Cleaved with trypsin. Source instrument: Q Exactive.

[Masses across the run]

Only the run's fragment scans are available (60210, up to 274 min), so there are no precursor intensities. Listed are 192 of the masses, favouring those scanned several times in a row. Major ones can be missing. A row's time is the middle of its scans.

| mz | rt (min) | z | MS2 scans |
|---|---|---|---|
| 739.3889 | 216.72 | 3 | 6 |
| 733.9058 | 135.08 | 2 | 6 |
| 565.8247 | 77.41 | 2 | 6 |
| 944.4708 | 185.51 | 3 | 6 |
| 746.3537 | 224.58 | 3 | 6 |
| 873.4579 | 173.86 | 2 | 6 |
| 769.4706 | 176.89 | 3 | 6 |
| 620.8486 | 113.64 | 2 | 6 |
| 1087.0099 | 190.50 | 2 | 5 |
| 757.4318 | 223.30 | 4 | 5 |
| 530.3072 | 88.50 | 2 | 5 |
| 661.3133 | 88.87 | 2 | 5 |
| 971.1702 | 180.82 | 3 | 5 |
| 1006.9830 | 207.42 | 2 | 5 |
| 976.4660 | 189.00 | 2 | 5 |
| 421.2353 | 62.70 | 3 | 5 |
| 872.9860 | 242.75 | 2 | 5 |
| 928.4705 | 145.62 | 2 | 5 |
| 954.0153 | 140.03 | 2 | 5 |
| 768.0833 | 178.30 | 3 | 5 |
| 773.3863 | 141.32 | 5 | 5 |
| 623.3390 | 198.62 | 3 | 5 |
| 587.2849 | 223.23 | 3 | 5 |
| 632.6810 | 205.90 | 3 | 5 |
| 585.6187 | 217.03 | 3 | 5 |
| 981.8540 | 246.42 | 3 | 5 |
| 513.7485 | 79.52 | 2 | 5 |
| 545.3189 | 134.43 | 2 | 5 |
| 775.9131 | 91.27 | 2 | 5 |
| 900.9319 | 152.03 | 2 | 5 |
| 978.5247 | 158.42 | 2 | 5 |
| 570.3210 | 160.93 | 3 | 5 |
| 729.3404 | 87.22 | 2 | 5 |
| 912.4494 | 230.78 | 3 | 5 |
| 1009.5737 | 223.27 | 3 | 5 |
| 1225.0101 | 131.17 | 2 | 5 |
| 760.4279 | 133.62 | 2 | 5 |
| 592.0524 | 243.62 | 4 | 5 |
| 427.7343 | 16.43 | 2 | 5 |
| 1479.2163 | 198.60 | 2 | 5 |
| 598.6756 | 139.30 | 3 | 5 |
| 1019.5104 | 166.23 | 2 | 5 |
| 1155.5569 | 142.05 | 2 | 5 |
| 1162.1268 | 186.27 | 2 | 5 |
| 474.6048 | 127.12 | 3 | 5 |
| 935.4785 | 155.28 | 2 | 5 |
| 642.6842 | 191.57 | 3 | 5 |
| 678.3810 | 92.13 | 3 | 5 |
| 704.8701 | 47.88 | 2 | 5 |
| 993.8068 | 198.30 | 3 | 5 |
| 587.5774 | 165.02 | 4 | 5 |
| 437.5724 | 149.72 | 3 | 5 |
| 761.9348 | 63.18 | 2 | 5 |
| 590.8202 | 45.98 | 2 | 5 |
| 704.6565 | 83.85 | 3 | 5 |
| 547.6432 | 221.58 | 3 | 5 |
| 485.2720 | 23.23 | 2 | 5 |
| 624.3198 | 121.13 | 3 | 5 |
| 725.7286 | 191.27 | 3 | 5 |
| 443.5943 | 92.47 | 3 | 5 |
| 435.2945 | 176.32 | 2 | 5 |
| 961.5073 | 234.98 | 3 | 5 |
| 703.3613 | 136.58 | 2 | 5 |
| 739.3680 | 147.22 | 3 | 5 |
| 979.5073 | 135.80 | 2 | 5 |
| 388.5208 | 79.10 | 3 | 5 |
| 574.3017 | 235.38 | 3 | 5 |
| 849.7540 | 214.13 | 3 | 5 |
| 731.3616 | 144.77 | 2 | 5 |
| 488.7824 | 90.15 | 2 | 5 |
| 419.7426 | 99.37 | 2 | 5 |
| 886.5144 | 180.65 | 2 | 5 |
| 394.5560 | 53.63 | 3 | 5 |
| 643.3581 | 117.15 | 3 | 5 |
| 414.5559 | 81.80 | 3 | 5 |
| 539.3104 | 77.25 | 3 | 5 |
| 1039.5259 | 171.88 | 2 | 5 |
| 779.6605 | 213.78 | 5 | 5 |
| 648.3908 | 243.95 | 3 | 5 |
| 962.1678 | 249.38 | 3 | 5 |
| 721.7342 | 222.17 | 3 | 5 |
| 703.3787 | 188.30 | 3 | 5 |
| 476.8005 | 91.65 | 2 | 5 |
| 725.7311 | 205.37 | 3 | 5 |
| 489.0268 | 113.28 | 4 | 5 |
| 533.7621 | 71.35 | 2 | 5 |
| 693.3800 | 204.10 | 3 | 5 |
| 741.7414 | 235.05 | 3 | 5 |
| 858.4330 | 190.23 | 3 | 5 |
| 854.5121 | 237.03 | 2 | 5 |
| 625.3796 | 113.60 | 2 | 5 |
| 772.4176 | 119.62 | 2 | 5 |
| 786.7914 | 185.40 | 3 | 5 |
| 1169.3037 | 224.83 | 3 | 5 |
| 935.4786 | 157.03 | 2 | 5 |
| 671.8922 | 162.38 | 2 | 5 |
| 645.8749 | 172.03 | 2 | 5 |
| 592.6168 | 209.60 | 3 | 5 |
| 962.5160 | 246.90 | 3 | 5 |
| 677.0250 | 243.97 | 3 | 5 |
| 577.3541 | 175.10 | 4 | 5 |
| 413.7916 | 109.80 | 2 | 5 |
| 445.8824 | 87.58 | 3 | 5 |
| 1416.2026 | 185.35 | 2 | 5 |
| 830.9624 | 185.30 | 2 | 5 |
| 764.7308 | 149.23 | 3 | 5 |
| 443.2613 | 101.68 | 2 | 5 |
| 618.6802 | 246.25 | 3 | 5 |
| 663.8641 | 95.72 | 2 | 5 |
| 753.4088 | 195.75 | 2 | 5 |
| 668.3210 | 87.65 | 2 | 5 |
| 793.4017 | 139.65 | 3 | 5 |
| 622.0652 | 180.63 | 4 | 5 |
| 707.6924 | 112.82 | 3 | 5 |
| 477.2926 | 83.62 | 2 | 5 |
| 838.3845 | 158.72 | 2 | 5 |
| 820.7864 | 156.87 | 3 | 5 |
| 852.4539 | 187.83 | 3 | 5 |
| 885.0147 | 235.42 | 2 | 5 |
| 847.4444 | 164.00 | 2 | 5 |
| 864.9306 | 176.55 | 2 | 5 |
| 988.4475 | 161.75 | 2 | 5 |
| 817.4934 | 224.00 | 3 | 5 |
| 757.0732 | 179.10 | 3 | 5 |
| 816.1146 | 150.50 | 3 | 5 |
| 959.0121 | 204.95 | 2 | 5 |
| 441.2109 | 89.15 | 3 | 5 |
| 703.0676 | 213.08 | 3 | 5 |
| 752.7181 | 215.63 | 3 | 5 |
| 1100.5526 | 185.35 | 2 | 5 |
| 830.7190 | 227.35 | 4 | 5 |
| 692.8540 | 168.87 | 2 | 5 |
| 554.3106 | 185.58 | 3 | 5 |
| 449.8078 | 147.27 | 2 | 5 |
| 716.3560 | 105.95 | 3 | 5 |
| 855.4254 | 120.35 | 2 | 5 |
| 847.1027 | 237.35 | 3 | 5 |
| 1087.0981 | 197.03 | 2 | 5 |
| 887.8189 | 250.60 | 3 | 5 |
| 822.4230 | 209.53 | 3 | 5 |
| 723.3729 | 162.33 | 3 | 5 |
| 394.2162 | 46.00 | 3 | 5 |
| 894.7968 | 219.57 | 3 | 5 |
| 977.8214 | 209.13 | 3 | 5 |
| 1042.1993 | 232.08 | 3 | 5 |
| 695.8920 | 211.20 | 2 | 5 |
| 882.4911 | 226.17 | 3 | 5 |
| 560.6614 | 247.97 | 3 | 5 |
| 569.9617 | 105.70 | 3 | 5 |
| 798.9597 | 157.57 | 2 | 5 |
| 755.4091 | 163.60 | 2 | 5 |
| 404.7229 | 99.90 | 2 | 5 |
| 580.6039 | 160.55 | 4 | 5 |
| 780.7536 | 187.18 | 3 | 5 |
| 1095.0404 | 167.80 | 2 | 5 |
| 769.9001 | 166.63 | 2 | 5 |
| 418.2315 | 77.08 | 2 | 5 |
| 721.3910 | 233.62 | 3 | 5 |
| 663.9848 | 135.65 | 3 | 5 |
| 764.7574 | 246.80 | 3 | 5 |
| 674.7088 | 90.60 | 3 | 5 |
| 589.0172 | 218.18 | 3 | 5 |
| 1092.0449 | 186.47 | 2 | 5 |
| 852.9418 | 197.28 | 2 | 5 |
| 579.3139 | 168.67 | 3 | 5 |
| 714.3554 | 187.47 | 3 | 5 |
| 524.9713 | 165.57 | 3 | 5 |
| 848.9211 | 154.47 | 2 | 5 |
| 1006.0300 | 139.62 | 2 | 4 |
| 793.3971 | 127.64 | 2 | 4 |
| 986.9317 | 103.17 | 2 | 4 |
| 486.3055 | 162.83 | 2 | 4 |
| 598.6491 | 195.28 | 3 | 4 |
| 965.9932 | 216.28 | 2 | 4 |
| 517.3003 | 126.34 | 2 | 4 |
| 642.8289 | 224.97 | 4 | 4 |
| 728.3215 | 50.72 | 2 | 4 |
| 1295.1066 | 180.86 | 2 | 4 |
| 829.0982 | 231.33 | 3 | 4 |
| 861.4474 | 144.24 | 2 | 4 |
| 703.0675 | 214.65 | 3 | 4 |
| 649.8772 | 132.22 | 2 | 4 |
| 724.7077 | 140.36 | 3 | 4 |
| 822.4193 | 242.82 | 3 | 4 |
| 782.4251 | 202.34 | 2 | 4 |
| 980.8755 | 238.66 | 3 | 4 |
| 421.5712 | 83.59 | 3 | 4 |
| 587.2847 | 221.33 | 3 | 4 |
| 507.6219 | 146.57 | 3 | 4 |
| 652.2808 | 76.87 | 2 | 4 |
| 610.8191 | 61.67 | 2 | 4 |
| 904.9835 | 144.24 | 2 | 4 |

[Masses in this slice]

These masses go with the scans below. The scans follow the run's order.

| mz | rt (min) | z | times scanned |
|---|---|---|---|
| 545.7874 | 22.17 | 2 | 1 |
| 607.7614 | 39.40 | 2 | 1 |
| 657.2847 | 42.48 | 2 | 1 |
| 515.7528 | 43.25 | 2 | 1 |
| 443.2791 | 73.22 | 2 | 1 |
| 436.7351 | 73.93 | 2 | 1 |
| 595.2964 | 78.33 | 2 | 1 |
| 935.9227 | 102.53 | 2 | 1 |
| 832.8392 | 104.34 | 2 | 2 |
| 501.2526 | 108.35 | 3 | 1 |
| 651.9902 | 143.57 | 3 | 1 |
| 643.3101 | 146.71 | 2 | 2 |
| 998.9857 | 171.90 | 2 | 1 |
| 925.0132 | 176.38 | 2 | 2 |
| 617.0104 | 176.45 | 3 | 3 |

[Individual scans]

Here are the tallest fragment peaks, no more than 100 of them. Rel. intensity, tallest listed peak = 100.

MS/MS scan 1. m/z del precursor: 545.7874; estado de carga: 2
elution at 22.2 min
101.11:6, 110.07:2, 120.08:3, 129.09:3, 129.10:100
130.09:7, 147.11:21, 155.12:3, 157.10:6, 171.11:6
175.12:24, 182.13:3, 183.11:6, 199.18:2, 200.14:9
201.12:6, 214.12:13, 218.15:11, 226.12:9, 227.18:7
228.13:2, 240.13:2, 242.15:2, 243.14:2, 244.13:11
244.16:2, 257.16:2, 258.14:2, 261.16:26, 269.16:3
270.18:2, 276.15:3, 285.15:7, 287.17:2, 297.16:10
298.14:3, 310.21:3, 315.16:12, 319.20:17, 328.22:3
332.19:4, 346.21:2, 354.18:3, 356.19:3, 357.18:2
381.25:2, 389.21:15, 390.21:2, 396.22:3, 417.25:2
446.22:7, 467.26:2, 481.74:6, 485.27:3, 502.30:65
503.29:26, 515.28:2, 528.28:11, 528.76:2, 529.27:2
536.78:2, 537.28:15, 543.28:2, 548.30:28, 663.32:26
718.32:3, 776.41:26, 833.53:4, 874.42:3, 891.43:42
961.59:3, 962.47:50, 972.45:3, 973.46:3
Best hit: KADIDMNKR
Estimated confidence: near certain
Ions assigned: 101.11 a1, 175.12 y1, 182.13 b2-H2O, 183.11 b2-NH3, 200.14 b2, 287.17 a3, 297.16 b3-H2O, 298.14 b3-NH3, 315.16 b3, 417.25 y3, 446.22 y7++, 481.74 y8++, 536.78 precursor-H2O++, 537.28 precursor-NH3++, 543.28 b5, 548.30 y4, 663.32 y5, 776.41 y6, 891.43 y7, 962.47 y8

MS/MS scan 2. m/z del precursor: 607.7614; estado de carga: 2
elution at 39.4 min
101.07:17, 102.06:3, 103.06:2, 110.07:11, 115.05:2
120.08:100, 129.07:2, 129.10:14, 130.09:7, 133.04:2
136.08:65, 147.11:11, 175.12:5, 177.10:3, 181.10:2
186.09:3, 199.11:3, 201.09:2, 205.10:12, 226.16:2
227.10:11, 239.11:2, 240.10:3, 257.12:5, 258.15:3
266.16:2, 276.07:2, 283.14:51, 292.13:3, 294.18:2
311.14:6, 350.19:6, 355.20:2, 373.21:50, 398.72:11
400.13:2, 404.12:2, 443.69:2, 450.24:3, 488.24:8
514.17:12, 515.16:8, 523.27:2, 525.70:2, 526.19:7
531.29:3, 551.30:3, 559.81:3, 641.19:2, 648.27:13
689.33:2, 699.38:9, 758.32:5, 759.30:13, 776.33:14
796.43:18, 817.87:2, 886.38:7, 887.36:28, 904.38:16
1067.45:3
Best hit: FYQQC[+57.0215]DPEK
Estimated confidence: near certain
Ions assigned: 101.07 Q immonium, 102.06 E immonium, 120.08 F immonium, 129.10 y1-H2O, 130.09 y1-NH3, 133.04 C(cam) immonium, 136.08 Y immonium, 147.11 y1, 199.11 int PE-CO, 227.10 int PE, 258.15 y2-H2O, 276.07 int C[+57.0215]D, 283.14 a2, 292.13 int YQ, 311.14 b2, 355.20 y3-H2O, 373.21 y3, 404.12 int QC[+57.0215]D, 443.69 y7-H2O++, 488.24 y4, 648.27 y5, 758.32 y6-H2O, 759.30 y6-NH3, 776.33 y6, 886.38 y7-H2O, 887.36 y7-NH3, 904.38 y7, 1067.45 y8

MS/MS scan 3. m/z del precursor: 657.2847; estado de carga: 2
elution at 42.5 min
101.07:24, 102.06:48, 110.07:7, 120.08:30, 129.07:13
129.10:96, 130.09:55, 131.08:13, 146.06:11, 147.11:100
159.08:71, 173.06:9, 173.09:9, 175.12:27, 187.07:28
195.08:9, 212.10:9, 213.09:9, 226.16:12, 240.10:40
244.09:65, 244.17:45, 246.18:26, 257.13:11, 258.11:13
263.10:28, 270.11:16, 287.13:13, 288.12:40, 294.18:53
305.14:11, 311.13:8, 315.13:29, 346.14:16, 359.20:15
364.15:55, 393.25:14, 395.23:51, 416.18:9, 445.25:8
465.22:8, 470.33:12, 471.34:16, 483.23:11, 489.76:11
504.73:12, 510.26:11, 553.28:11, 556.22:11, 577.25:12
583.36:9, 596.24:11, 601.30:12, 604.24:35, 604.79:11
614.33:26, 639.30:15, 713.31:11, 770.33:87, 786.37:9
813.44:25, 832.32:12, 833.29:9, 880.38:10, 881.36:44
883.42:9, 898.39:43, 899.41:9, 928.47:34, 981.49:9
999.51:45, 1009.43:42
Best hit: TGEQQGC[+57.0215]C[+57.0215]FVK
Estimated confidence: near certain
Ions assigned: 101.07 Q immonium, 102.06 E immonium, 120.08 F immonium, 129.10 y1-H2O, 130.09 y1-NH3, 131.08 a2, 147.11 y1, 159.08 b2, 246.18 y2, 270.11 b3-H2O, 288.12 b3, 315.13 int GEQ, 393.25 y3, 416.18 b4, 553.28 y4, 713.31 y5, 770.33 y6, 881.36 y7-NH3, 898.39 y7, 1009.43 y8-NH3

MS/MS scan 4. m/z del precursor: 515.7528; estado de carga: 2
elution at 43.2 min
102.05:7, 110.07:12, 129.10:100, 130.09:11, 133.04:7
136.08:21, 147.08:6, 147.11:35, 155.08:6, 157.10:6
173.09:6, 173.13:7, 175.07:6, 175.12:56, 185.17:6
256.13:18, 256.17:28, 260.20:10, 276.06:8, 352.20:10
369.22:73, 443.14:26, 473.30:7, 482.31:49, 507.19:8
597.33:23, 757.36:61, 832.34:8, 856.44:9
Best hit: SSVC[+57.0215]DIPPR
Estimated confidence: near certain
Ions assigned: 133.04 C(cam) immonium, 147.08 a2, 175.07 b2, 175.12 y1, 256.13 b3-H2O, 276.06 int C[+57.0215]D, 352.20 y3-NH3, 369.22 y3, 482.31 y4, 597.33 y5, 757.36 y6, 856.44 y7

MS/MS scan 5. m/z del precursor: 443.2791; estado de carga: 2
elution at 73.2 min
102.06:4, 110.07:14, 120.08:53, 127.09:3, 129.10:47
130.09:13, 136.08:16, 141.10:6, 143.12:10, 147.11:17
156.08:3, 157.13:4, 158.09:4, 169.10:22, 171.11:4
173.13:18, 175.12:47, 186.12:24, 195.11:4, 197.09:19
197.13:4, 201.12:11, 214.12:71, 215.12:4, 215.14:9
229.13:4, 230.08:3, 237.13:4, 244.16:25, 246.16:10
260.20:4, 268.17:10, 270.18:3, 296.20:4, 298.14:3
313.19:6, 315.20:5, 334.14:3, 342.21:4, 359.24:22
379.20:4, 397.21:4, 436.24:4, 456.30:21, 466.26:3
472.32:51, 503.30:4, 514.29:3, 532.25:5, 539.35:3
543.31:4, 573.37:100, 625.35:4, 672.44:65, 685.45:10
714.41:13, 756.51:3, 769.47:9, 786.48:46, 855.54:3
Best hit: VNVTLIAR
Estimated confidence: near certain
Ions assigned: 158.09 y1-NH3, 173.13 int VT-CO, 175.12 y1, 186.12 a2, 197.09 b2-NH3, 197.13 int TL-H2O, 201.12 int VT, 214.12 b2, 215.12 b2 iso1, 215.14 int TL, 229.13 y2-NH3, 246.16 y2, 313.19 b3, 342.21 y3-NH3, 359.24 y3, 397.21 b4-NH3, 472.32 y4, 573.37 y5, 672.44 y6, 786.48 y7

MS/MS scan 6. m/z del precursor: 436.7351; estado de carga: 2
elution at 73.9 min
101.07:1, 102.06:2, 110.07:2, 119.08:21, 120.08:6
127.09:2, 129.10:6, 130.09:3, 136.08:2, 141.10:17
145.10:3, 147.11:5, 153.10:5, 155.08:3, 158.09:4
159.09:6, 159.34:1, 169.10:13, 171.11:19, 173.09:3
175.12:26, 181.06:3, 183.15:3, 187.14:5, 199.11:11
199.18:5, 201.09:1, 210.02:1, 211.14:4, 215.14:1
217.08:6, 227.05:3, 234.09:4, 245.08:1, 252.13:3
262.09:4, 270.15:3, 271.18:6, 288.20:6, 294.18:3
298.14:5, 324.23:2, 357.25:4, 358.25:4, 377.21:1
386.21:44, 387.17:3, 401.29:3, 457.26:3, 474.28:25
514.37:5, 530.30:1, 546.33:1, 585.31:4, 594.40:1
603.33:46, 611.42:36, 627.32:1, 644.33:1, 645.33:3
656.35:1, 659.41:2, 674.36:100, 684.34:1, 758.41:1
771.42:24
Best hit: TPAEWIR
Estimated confidence: likely
Alternatives: TPAEWLR - long shot
The I/L forms fit the peaks equally well.
Ions assigned (top candidate): 102.06 E immonium, 141.10 int PA-CO, 158.09 y1-NH3, 159.09 W immonium, 169.10 int PA, 171.11 a2, 173.09 int AE-CO, 175.12 y1, 199.11 b2, 201.09 int AE, 252.13 b3-H2O, 270.15 b3, 271.18 y2-NH3, 288.20 y2, 298.14 int PAE, 386.21 y6++, 387.17 int AEW, 457.26 y3-NH3, 474.28 y3, 585.31 y4-H2O, 603.33 y4, 656.35 y5-H2O, 674.36 y5, 771.42 y6

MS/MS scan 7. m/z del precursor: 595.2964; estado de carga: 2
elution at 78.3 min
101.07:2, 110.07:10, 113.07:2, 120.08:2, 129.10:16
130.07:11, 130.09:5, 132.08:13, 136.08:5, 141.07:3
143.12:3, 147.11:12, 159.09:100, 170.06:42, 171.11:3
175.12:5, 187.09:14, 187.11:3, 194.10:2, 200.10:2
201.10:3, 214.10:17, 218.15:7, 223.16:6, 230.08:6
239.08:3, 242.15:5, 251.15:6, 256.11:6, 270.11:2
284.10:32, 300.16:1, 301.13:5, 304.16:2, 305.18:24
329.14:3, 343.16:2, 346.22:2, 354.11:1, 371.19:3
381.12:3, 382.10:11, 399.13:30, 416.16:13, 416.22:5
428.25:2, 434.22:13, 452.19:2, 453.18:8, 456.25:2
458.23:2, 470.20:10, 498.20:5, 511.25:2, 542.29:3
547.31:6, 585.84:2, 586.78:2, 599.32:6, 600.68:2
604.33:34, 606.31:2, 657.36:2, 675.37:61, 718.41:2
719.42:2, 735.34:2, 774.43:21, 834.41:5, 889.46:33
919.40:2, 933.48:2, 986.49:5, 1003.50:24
Best hit: WNDVAGLESAK
Estimated confidence: near certain
Ions assigned: 129.10 y1-H2O, 130.09 y1-NH3, 143.12 int VA-CO, 147.11 y1, 159.09 W immonium, 171.11 int VA, 218.15 y2, 230.08 int ND, 242.15 int AGL, 284.10 b2-NH3, 300.16 int GLE, 301.13 b2, 305.18 y3, 329.14 int NDV, 343.16 int DVAG, 371.19 int AGLE, 399.13 b3-NH3, 416.16 b3, 416.22 y4-H2O, 434.22 y4, 498.20 b4-NH3, 547.31 y5, 586.78 precursor-NH3++, 604.33 y6, 657.36 y7-H2O, 675.37 y7, 774.43 y8, 889.46 y9, 986.49 y10-NH3, 1003.50 y10

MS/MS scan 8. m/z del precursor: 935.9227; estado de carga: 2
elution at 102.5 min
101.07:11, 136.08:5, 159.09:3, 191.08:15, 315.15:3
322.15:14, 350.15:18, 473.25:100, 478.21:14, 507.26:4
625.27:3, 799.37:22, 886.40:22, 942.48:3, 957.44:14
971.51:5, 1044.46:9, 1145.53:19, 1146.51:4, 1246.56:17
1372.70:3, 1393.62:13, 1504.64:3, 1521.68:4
Best hit: not identified

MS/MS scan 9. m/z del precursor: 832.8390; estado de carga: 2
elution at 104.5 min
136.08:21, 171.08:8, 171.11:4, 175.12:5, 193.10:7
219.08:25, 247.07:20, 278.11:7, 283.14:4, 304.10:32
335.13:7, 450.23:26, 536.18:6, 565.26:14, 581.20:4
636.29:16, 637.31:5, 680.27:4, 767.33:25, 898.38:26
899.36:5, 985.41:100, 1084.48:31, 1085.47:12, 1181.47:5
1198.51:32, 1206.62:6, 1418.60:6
Best hit: DMGYNVSMMADSTSR
Estimated confidence: near certain
Ions assigned: 136.08 Y immonium, 175.12 y1, 219.08 a2, 247.07 b2, 278.11 int YN, 304.10 b3, 335.13 int GYN, 450.23 y4, 565.26 y5, 581.20 b5, 636.29 y6, 680.27 b6, 767.33 y7, 898.38 y8, 985.41 y9, 1084.48 y10, 1198.51 y11, 1418.60 y13

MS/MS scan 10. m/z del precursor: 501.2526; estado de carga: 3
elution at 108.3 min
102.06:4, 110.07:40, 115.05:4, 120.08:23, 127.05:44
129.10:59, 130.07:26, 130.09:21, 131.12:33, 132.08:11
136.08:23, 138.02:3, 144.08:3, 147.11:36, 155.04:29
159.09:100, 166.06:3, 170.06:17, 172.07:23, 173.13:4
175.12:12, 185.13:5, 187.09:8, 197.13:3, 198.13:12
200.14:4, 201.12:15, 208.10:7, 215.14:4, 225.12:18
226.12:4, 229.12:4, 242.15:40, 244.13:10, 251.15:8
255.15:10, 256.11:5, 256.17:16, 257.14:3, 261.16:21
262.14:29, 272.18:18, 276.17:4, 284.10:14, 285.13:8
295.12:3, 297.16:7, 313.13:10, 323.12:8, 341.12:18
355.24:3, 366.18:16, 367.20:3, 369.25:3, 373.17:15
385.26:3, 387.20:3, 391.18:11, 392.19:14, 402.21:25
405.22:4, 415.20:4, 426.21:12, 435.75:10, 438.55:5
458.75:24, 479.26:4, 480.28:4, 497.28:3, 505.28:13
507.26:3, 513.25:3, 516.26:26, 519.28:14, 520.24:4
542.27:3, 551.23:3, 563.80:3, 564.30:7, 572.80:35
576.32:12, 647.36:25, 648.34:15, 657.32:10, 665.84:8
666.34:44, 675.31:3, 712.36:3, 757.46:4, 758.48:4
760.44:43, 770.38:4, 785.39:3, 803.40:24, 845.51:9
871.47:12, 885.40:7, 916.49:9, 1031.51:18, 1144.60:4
Best hit: GNWLDLHFKEDK
Estimated confidence: near certain
Ions assigned: 102.06 E immonium, 110.07 H immonium, 120.08 F immonium, 129.10 y1-H2O, 130.09 y1-NH3, 144.08 a2, 147.11 y1, 155.04 b2-NH3, 159.09 W immonium, 172.07 b2, 187.09 y3-H2O++, 201.12 int LD-CO, 229.12 int LD, 244.13 y2-H2O, 251.15 int LH, 257.14 int HF-CO, 262.14 y2, 276.17 int FK, 285.13 int HF, 341.12 b3-NH3, 366.18 int DLH, 373.17 y3-H2O, 387.20 int FKE-H2O, 391.18 y3, 402.21 y6++, 405.22 int FKE, 415.20 int WLD, 458.75 y7++, 479.26 int LDLH, 507.26 y8-H2O++, 513.25 int DLHF, 516.26 y8++, 519.28 y4, 520.24 int FKED, 542.27 int HFKE, 563.80 y9-H2O++, 572.80 y9++, 648.34 y5-H2O, 665.84 y10++, 666.34 y5, 785.39 y6-H2O, 803.40 y6, 916.49 y7, 1031.51 y8, 1144.60 y9

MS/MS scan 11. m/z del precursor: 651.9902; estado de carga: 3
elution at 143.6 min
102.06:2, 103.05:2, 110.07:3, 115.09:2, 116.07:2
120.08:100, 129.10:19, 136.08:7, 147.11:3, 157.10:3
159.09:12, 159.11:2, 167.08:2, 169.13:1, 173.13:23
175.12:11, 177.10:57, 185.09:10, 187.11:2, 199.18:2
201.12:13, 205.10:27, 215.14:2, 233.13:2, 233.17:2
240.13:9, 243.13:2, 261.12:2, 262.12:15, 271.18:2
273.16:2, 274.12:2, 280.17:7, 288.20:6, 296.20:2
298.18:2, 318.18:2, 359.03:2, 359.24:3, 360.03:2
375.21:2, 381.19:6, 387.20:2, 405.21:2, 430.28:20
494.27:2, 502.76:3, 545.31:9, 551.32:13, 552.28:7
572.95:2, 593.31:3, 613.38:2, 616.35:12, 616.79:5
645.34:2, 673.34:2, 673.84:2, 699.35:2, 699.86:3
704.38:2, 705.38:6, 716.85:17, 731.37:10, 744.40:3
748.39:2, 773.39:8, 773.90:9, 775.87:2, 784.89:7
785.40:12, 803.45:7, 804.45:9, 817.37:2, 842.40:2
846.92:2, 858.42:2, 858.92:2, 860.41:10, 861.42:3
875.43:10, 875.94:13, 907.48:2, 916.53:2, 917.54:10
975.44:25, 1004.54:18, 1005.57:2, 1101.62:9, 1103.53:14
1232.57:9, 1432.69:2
Best hit: GFGFLSLEKDEDADAAIR
Estimated confidence: near certain
Ions assigned: 102.06 E immonium, 120.08 F immonium, 173.13 int LS-CO, 175.12 y1, 177.10 a2, 201.12 int LS, 205.10 b2, 215.14 int LE-CO, 243.13 int LE, 262.12 b3, 271.18 y2-NH3, 273.16 y5++, 288.20 y2, 318.18 int GFL, 359.24 y3, 405.21 int GFLS, 430.28 y4, 545.31 y5, 552.28 y10++, 616.35 y6, 616.79 y11++, 673.34 y12++, 673.84 y12++ iso1, 704.38 b7-H2O, 716.85 y13++, 731.37 y7, 773.39 y14++, 773.90 y14++ iso1, 842.40 y8-H2O, 846.92 y15++, 860.41 y8, 875.43 y16++, 875.94 y16++ iso1, 975.44 y9, 1103.53 y10, 1232.57 y11, 1432.69 y13

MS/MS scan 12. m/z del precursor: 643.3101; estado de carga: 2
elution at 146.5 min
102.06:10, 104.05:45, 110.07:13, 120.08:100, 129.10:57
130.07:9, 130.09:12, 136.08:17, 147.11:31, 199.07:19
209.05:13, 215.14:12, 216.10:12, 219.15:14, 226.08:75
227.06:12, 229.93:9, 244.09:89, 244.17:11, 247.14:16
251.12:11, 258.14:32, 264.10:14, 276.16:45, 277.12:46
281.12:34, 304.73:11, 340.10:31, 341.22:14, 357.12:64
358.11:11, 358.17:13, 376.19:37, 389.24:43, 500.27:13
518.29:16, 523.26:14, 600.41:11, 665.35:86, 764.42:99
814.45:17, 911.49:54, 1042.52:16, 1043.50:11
Best hit: ENMFVFEIEK
Estimated confidence: near certain
Ions assigned: 102.06 a1, 104.05 M immonium, 120.08 F immonium, 129.10 y1-H2O, 130.09 y1-NH3, 147.11 y1, 216.10 a2, 219.15 int FV-CO, 226.08 b2-H2O, 227.06 b2-NH3, 244.09 b2, 247.14 int FV, 258.14 y2-H2O, 276.16 y2, 277.12 int FE, 357.12 b3-H2O, 358.11 b3-NH3, 376.19 int VFE, 389.24 y3, 500.27 y4-H2O, 518.29 y4, 523.26 int FVFE, 665.35 y5, 764.42 y6, 911.49 y7, 1042.52 y8

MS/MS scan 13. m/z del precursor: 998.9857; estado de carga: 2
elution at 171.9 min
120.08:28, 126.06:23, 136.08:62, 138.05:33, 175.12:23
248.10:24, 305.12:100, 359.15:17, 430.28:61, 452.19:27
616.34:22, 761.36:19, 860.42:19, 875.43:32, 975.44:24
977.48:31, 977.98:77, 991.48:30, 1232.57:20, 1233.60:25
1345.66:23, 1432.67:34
Relative to scan 11, the neutral mass is about 43.01 Da heavier. Recurring here: scan 11's y1, y4, y6, y8, y9, y11, y13 and y16++. Shifted by that mass: that scan's b2 to 248.10, b3 to 305.12.
Best hit: [+43.0058]-GFGFLSLEKDEDADAAIR
Estimated confidence: very likely
Ions assigned: 120.08 F immonium, 175.12 y1, 248.10 b2, 305.12 b3, 430.28 y4, 452.19 b4, 616.34 y6, 860.42 y8, 875.43 y16++, 975.44 y9, 1232.57 y11, 1345.66 y12, 1432.67 y13

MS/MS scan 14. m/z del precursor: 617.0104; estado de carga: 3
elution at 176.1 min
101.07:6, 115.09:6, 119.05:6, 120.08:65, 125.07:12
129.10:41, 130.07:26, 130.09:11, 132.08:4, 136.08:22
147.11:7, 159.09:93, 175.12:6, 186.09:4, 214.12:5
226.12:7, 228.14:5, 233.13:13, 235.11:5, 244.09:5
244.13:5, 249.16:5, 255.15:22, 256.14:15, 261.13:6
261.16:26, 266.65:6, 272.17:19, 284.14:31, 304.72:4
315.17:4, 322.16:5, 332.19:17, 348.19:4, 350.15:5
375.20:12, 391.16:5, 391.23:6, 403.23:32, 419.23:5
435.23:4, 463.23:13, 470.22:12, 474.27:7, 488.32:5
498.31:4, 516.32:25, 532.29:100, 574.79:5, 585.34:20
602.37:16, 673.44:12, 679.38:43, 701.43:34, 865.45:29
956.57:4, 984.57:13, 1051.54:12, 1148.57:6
Best hit: KVFINVPWWYLAANK
Estimated confidence: near certain
Ions assigned: 120.08 F immonium, 129.10 y1-H2O, 130.09 y1-NH3, 136.08 Y immonium, 147.11 y1, 159.09 W immonium, 186.09 int AN, 214.12 int NV, 228.14 int IN, 244.13 y2-NH3, 256.14 int PW-CO, 261.16 y2, 284.14 int PW, 315.17 y3-NH3, 322.16 int WY-CO, 332.19 y3, 348.19 int YLA, 350.15 int WY, 375.20 int FIN, 391.23 b7-NH3++, 403.23 y4, 419.23 int YLAA, 463.23 int WYL, 470.22 int PWW, 474.27 int VFIN, 488.32 b4, 516.32 y5, 574.79 y9++, 585.34 b5-NH3, 602.37 b5, 673.44 a6, 679.38 y6, 701.43 b6, 865.45 y7, 956.57 a8, 984.57 b8, 1051.54 y8, 1148.57 y9

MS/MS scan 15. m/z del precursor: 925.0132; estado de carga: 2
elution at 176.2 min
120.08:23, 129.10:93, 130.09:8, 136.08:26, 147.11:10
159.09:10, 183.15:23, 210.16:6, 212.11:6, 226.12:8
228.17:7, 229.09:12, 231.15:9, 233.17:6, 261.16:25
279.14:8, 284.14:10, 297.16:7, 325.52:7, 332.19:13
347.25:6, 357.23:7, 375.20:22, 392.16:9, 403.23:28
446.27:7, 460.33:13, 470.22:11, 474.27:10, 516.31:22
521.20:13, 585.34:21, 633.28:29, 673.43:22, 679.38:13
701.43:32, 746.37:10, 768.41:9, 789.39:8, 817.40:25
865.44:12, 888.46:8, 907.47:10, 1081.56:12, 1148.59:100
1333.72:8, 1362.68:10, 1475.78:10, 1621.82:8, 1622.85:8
The same neutral mass as scan 14, at another charge and at about the same time. Recurring here: that scan's y1, y2, y3, y4, y5, y6, y7 and y9.
Best hit: KVFINVPWWYLAANK
Estimated confidence: near certain
Ions assigned: 120.08 F immonium, 129.10 y1-H2O, 130.09 y1-NH3, 136.08 Y immonium, 147.11 y1, 159.09 W immonium, 210.16 b2-H2O, 228.17 b2, 261.16 y2, 284.14 int PW, 332.19 y3, 347.25 a3, 357.23 b3-H2O, 375.20 int FIN, 403.23 y4, 470.22 int PWW, 474.27 int VFIN, 516.31 y5, 585.34 b5-NH3, 633.28 int PWWY, 673.43 a6, 679.38 y6, 701.43 b6, 746.37 int PWWYL, 817.40 int PWWYLA, 865.44 y7, 1148.59 y9, 1333.72 b10, 1621.82 y13

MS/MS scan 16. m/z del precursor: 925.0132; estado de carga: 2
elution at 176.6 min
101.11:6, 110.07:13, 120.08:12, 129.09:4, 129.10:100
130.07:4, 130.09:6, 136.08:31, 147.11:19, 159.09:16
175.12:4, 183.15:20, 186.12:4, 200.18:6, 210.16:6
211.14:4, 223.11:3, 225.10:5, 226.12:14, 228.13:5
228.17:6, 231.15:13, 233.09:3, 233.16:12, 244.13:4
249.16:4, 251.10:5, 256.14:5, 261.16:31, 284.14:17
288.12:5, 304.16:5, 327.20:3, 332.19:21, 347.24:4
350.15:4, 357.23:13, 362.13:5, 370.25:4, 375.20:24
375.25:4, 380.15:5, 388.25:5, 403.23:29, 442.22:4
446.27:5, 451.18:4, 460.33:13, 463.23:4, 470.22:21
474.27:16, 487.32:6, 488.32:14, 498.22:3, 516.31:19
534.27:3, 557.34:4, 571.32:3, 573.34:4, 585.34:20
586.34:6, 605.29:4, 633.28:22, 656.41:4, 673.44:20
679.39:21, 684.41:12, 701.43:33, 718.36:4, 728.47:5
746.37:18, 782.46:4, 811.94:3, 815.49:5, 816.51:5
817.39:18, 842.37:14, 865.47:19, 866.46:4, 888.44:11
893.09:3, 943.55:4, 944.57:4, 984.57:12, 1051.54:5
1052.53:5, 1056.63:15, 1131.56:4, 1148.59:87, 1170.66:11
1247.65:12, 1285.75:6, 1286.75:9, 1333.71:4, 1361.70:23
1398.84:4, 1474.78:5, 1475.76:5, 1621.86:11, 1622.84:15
The same precursor as scan 15 and at about the same time. Recurring here: that scan's y1, y2, y3, y4, y5, y6, y9 and y13.
Best hit: KVFINVPWWYLAANK
Estimated confidence: near certain
Ions assigned: 101.11 a1, 120.08 F immonium, 129.10 y1-H2O, 130.09 y1-NH3, 136.08 Y immonium, 147.11 y1, 159.09 W immonium, 200.18 a2, 210.16 b2-H2O, 211.14 b2-NH3, 228.13 int IN, 228.17 b2, 244.13 y2-NH3, 256.14 int PW-CO, 261.16 y2, 284.14 int PW, 327.20 int INV, 332.19 y3, 347.24 a3, 350.15 int WY, 357.23 b3-H2O, 375.25 b3, 403.23 y4, 460.33 a4, 463.23 int WYL, 470.22 int PWW, 474.27 int VFIN, 488.32 b4, 516.31 y5, 585.34 b5-NH3, 633.28 int PWWY, 673.44 a6, 679.39 y6, 684.41 b6-NH3, 701.43 b6, 746.37 int PWWYL, 865.47 y7, 984.57 b8, 1051.54 y8, 1131.56 y9-NH3, 1148.59 y9, 1170.66 b9, 1247.65 y10, 1333.71 b10, 1361.70 y11, 1474.78 y12, 1621.86 y13

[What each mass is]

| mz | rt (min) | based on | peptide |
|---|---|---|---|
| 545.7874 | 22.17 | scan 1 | KADIDMNKR |
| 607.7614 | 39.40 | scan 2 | FYQQC[+57.0215]DPEK |
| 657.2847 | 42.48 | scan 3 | TGEQQGC[+57.0215]C[+57.0215]FVK |
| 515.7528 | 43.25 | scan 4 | SSVC[+57.0215]DIPPR |
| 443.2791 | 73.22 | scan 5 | VNVTLIAR |
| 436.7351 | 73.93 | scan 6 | TPAEWIR (I or L uncertain) |
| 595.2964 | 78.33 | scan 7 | WNDVAGLESAK |
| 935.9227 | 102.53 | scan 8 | no label |
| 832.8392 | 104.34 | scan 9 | DMGYNVSMMADSTSR |
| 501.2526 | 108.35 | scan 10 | GNWLDLHFKEDK |
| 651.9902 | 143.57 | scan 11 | GFGFLSLEKDEDADAAIR |
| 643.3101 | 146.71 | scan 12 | ENMFVFEIEK |
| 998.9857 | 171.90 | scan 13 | [+43.0058]-GFGFLSLEKDEDADAAIR |
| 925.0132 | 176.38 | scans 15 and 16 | KVFINVPWWYLAANK |
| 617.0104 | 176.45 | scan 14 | KVFINVPWWYLAANK |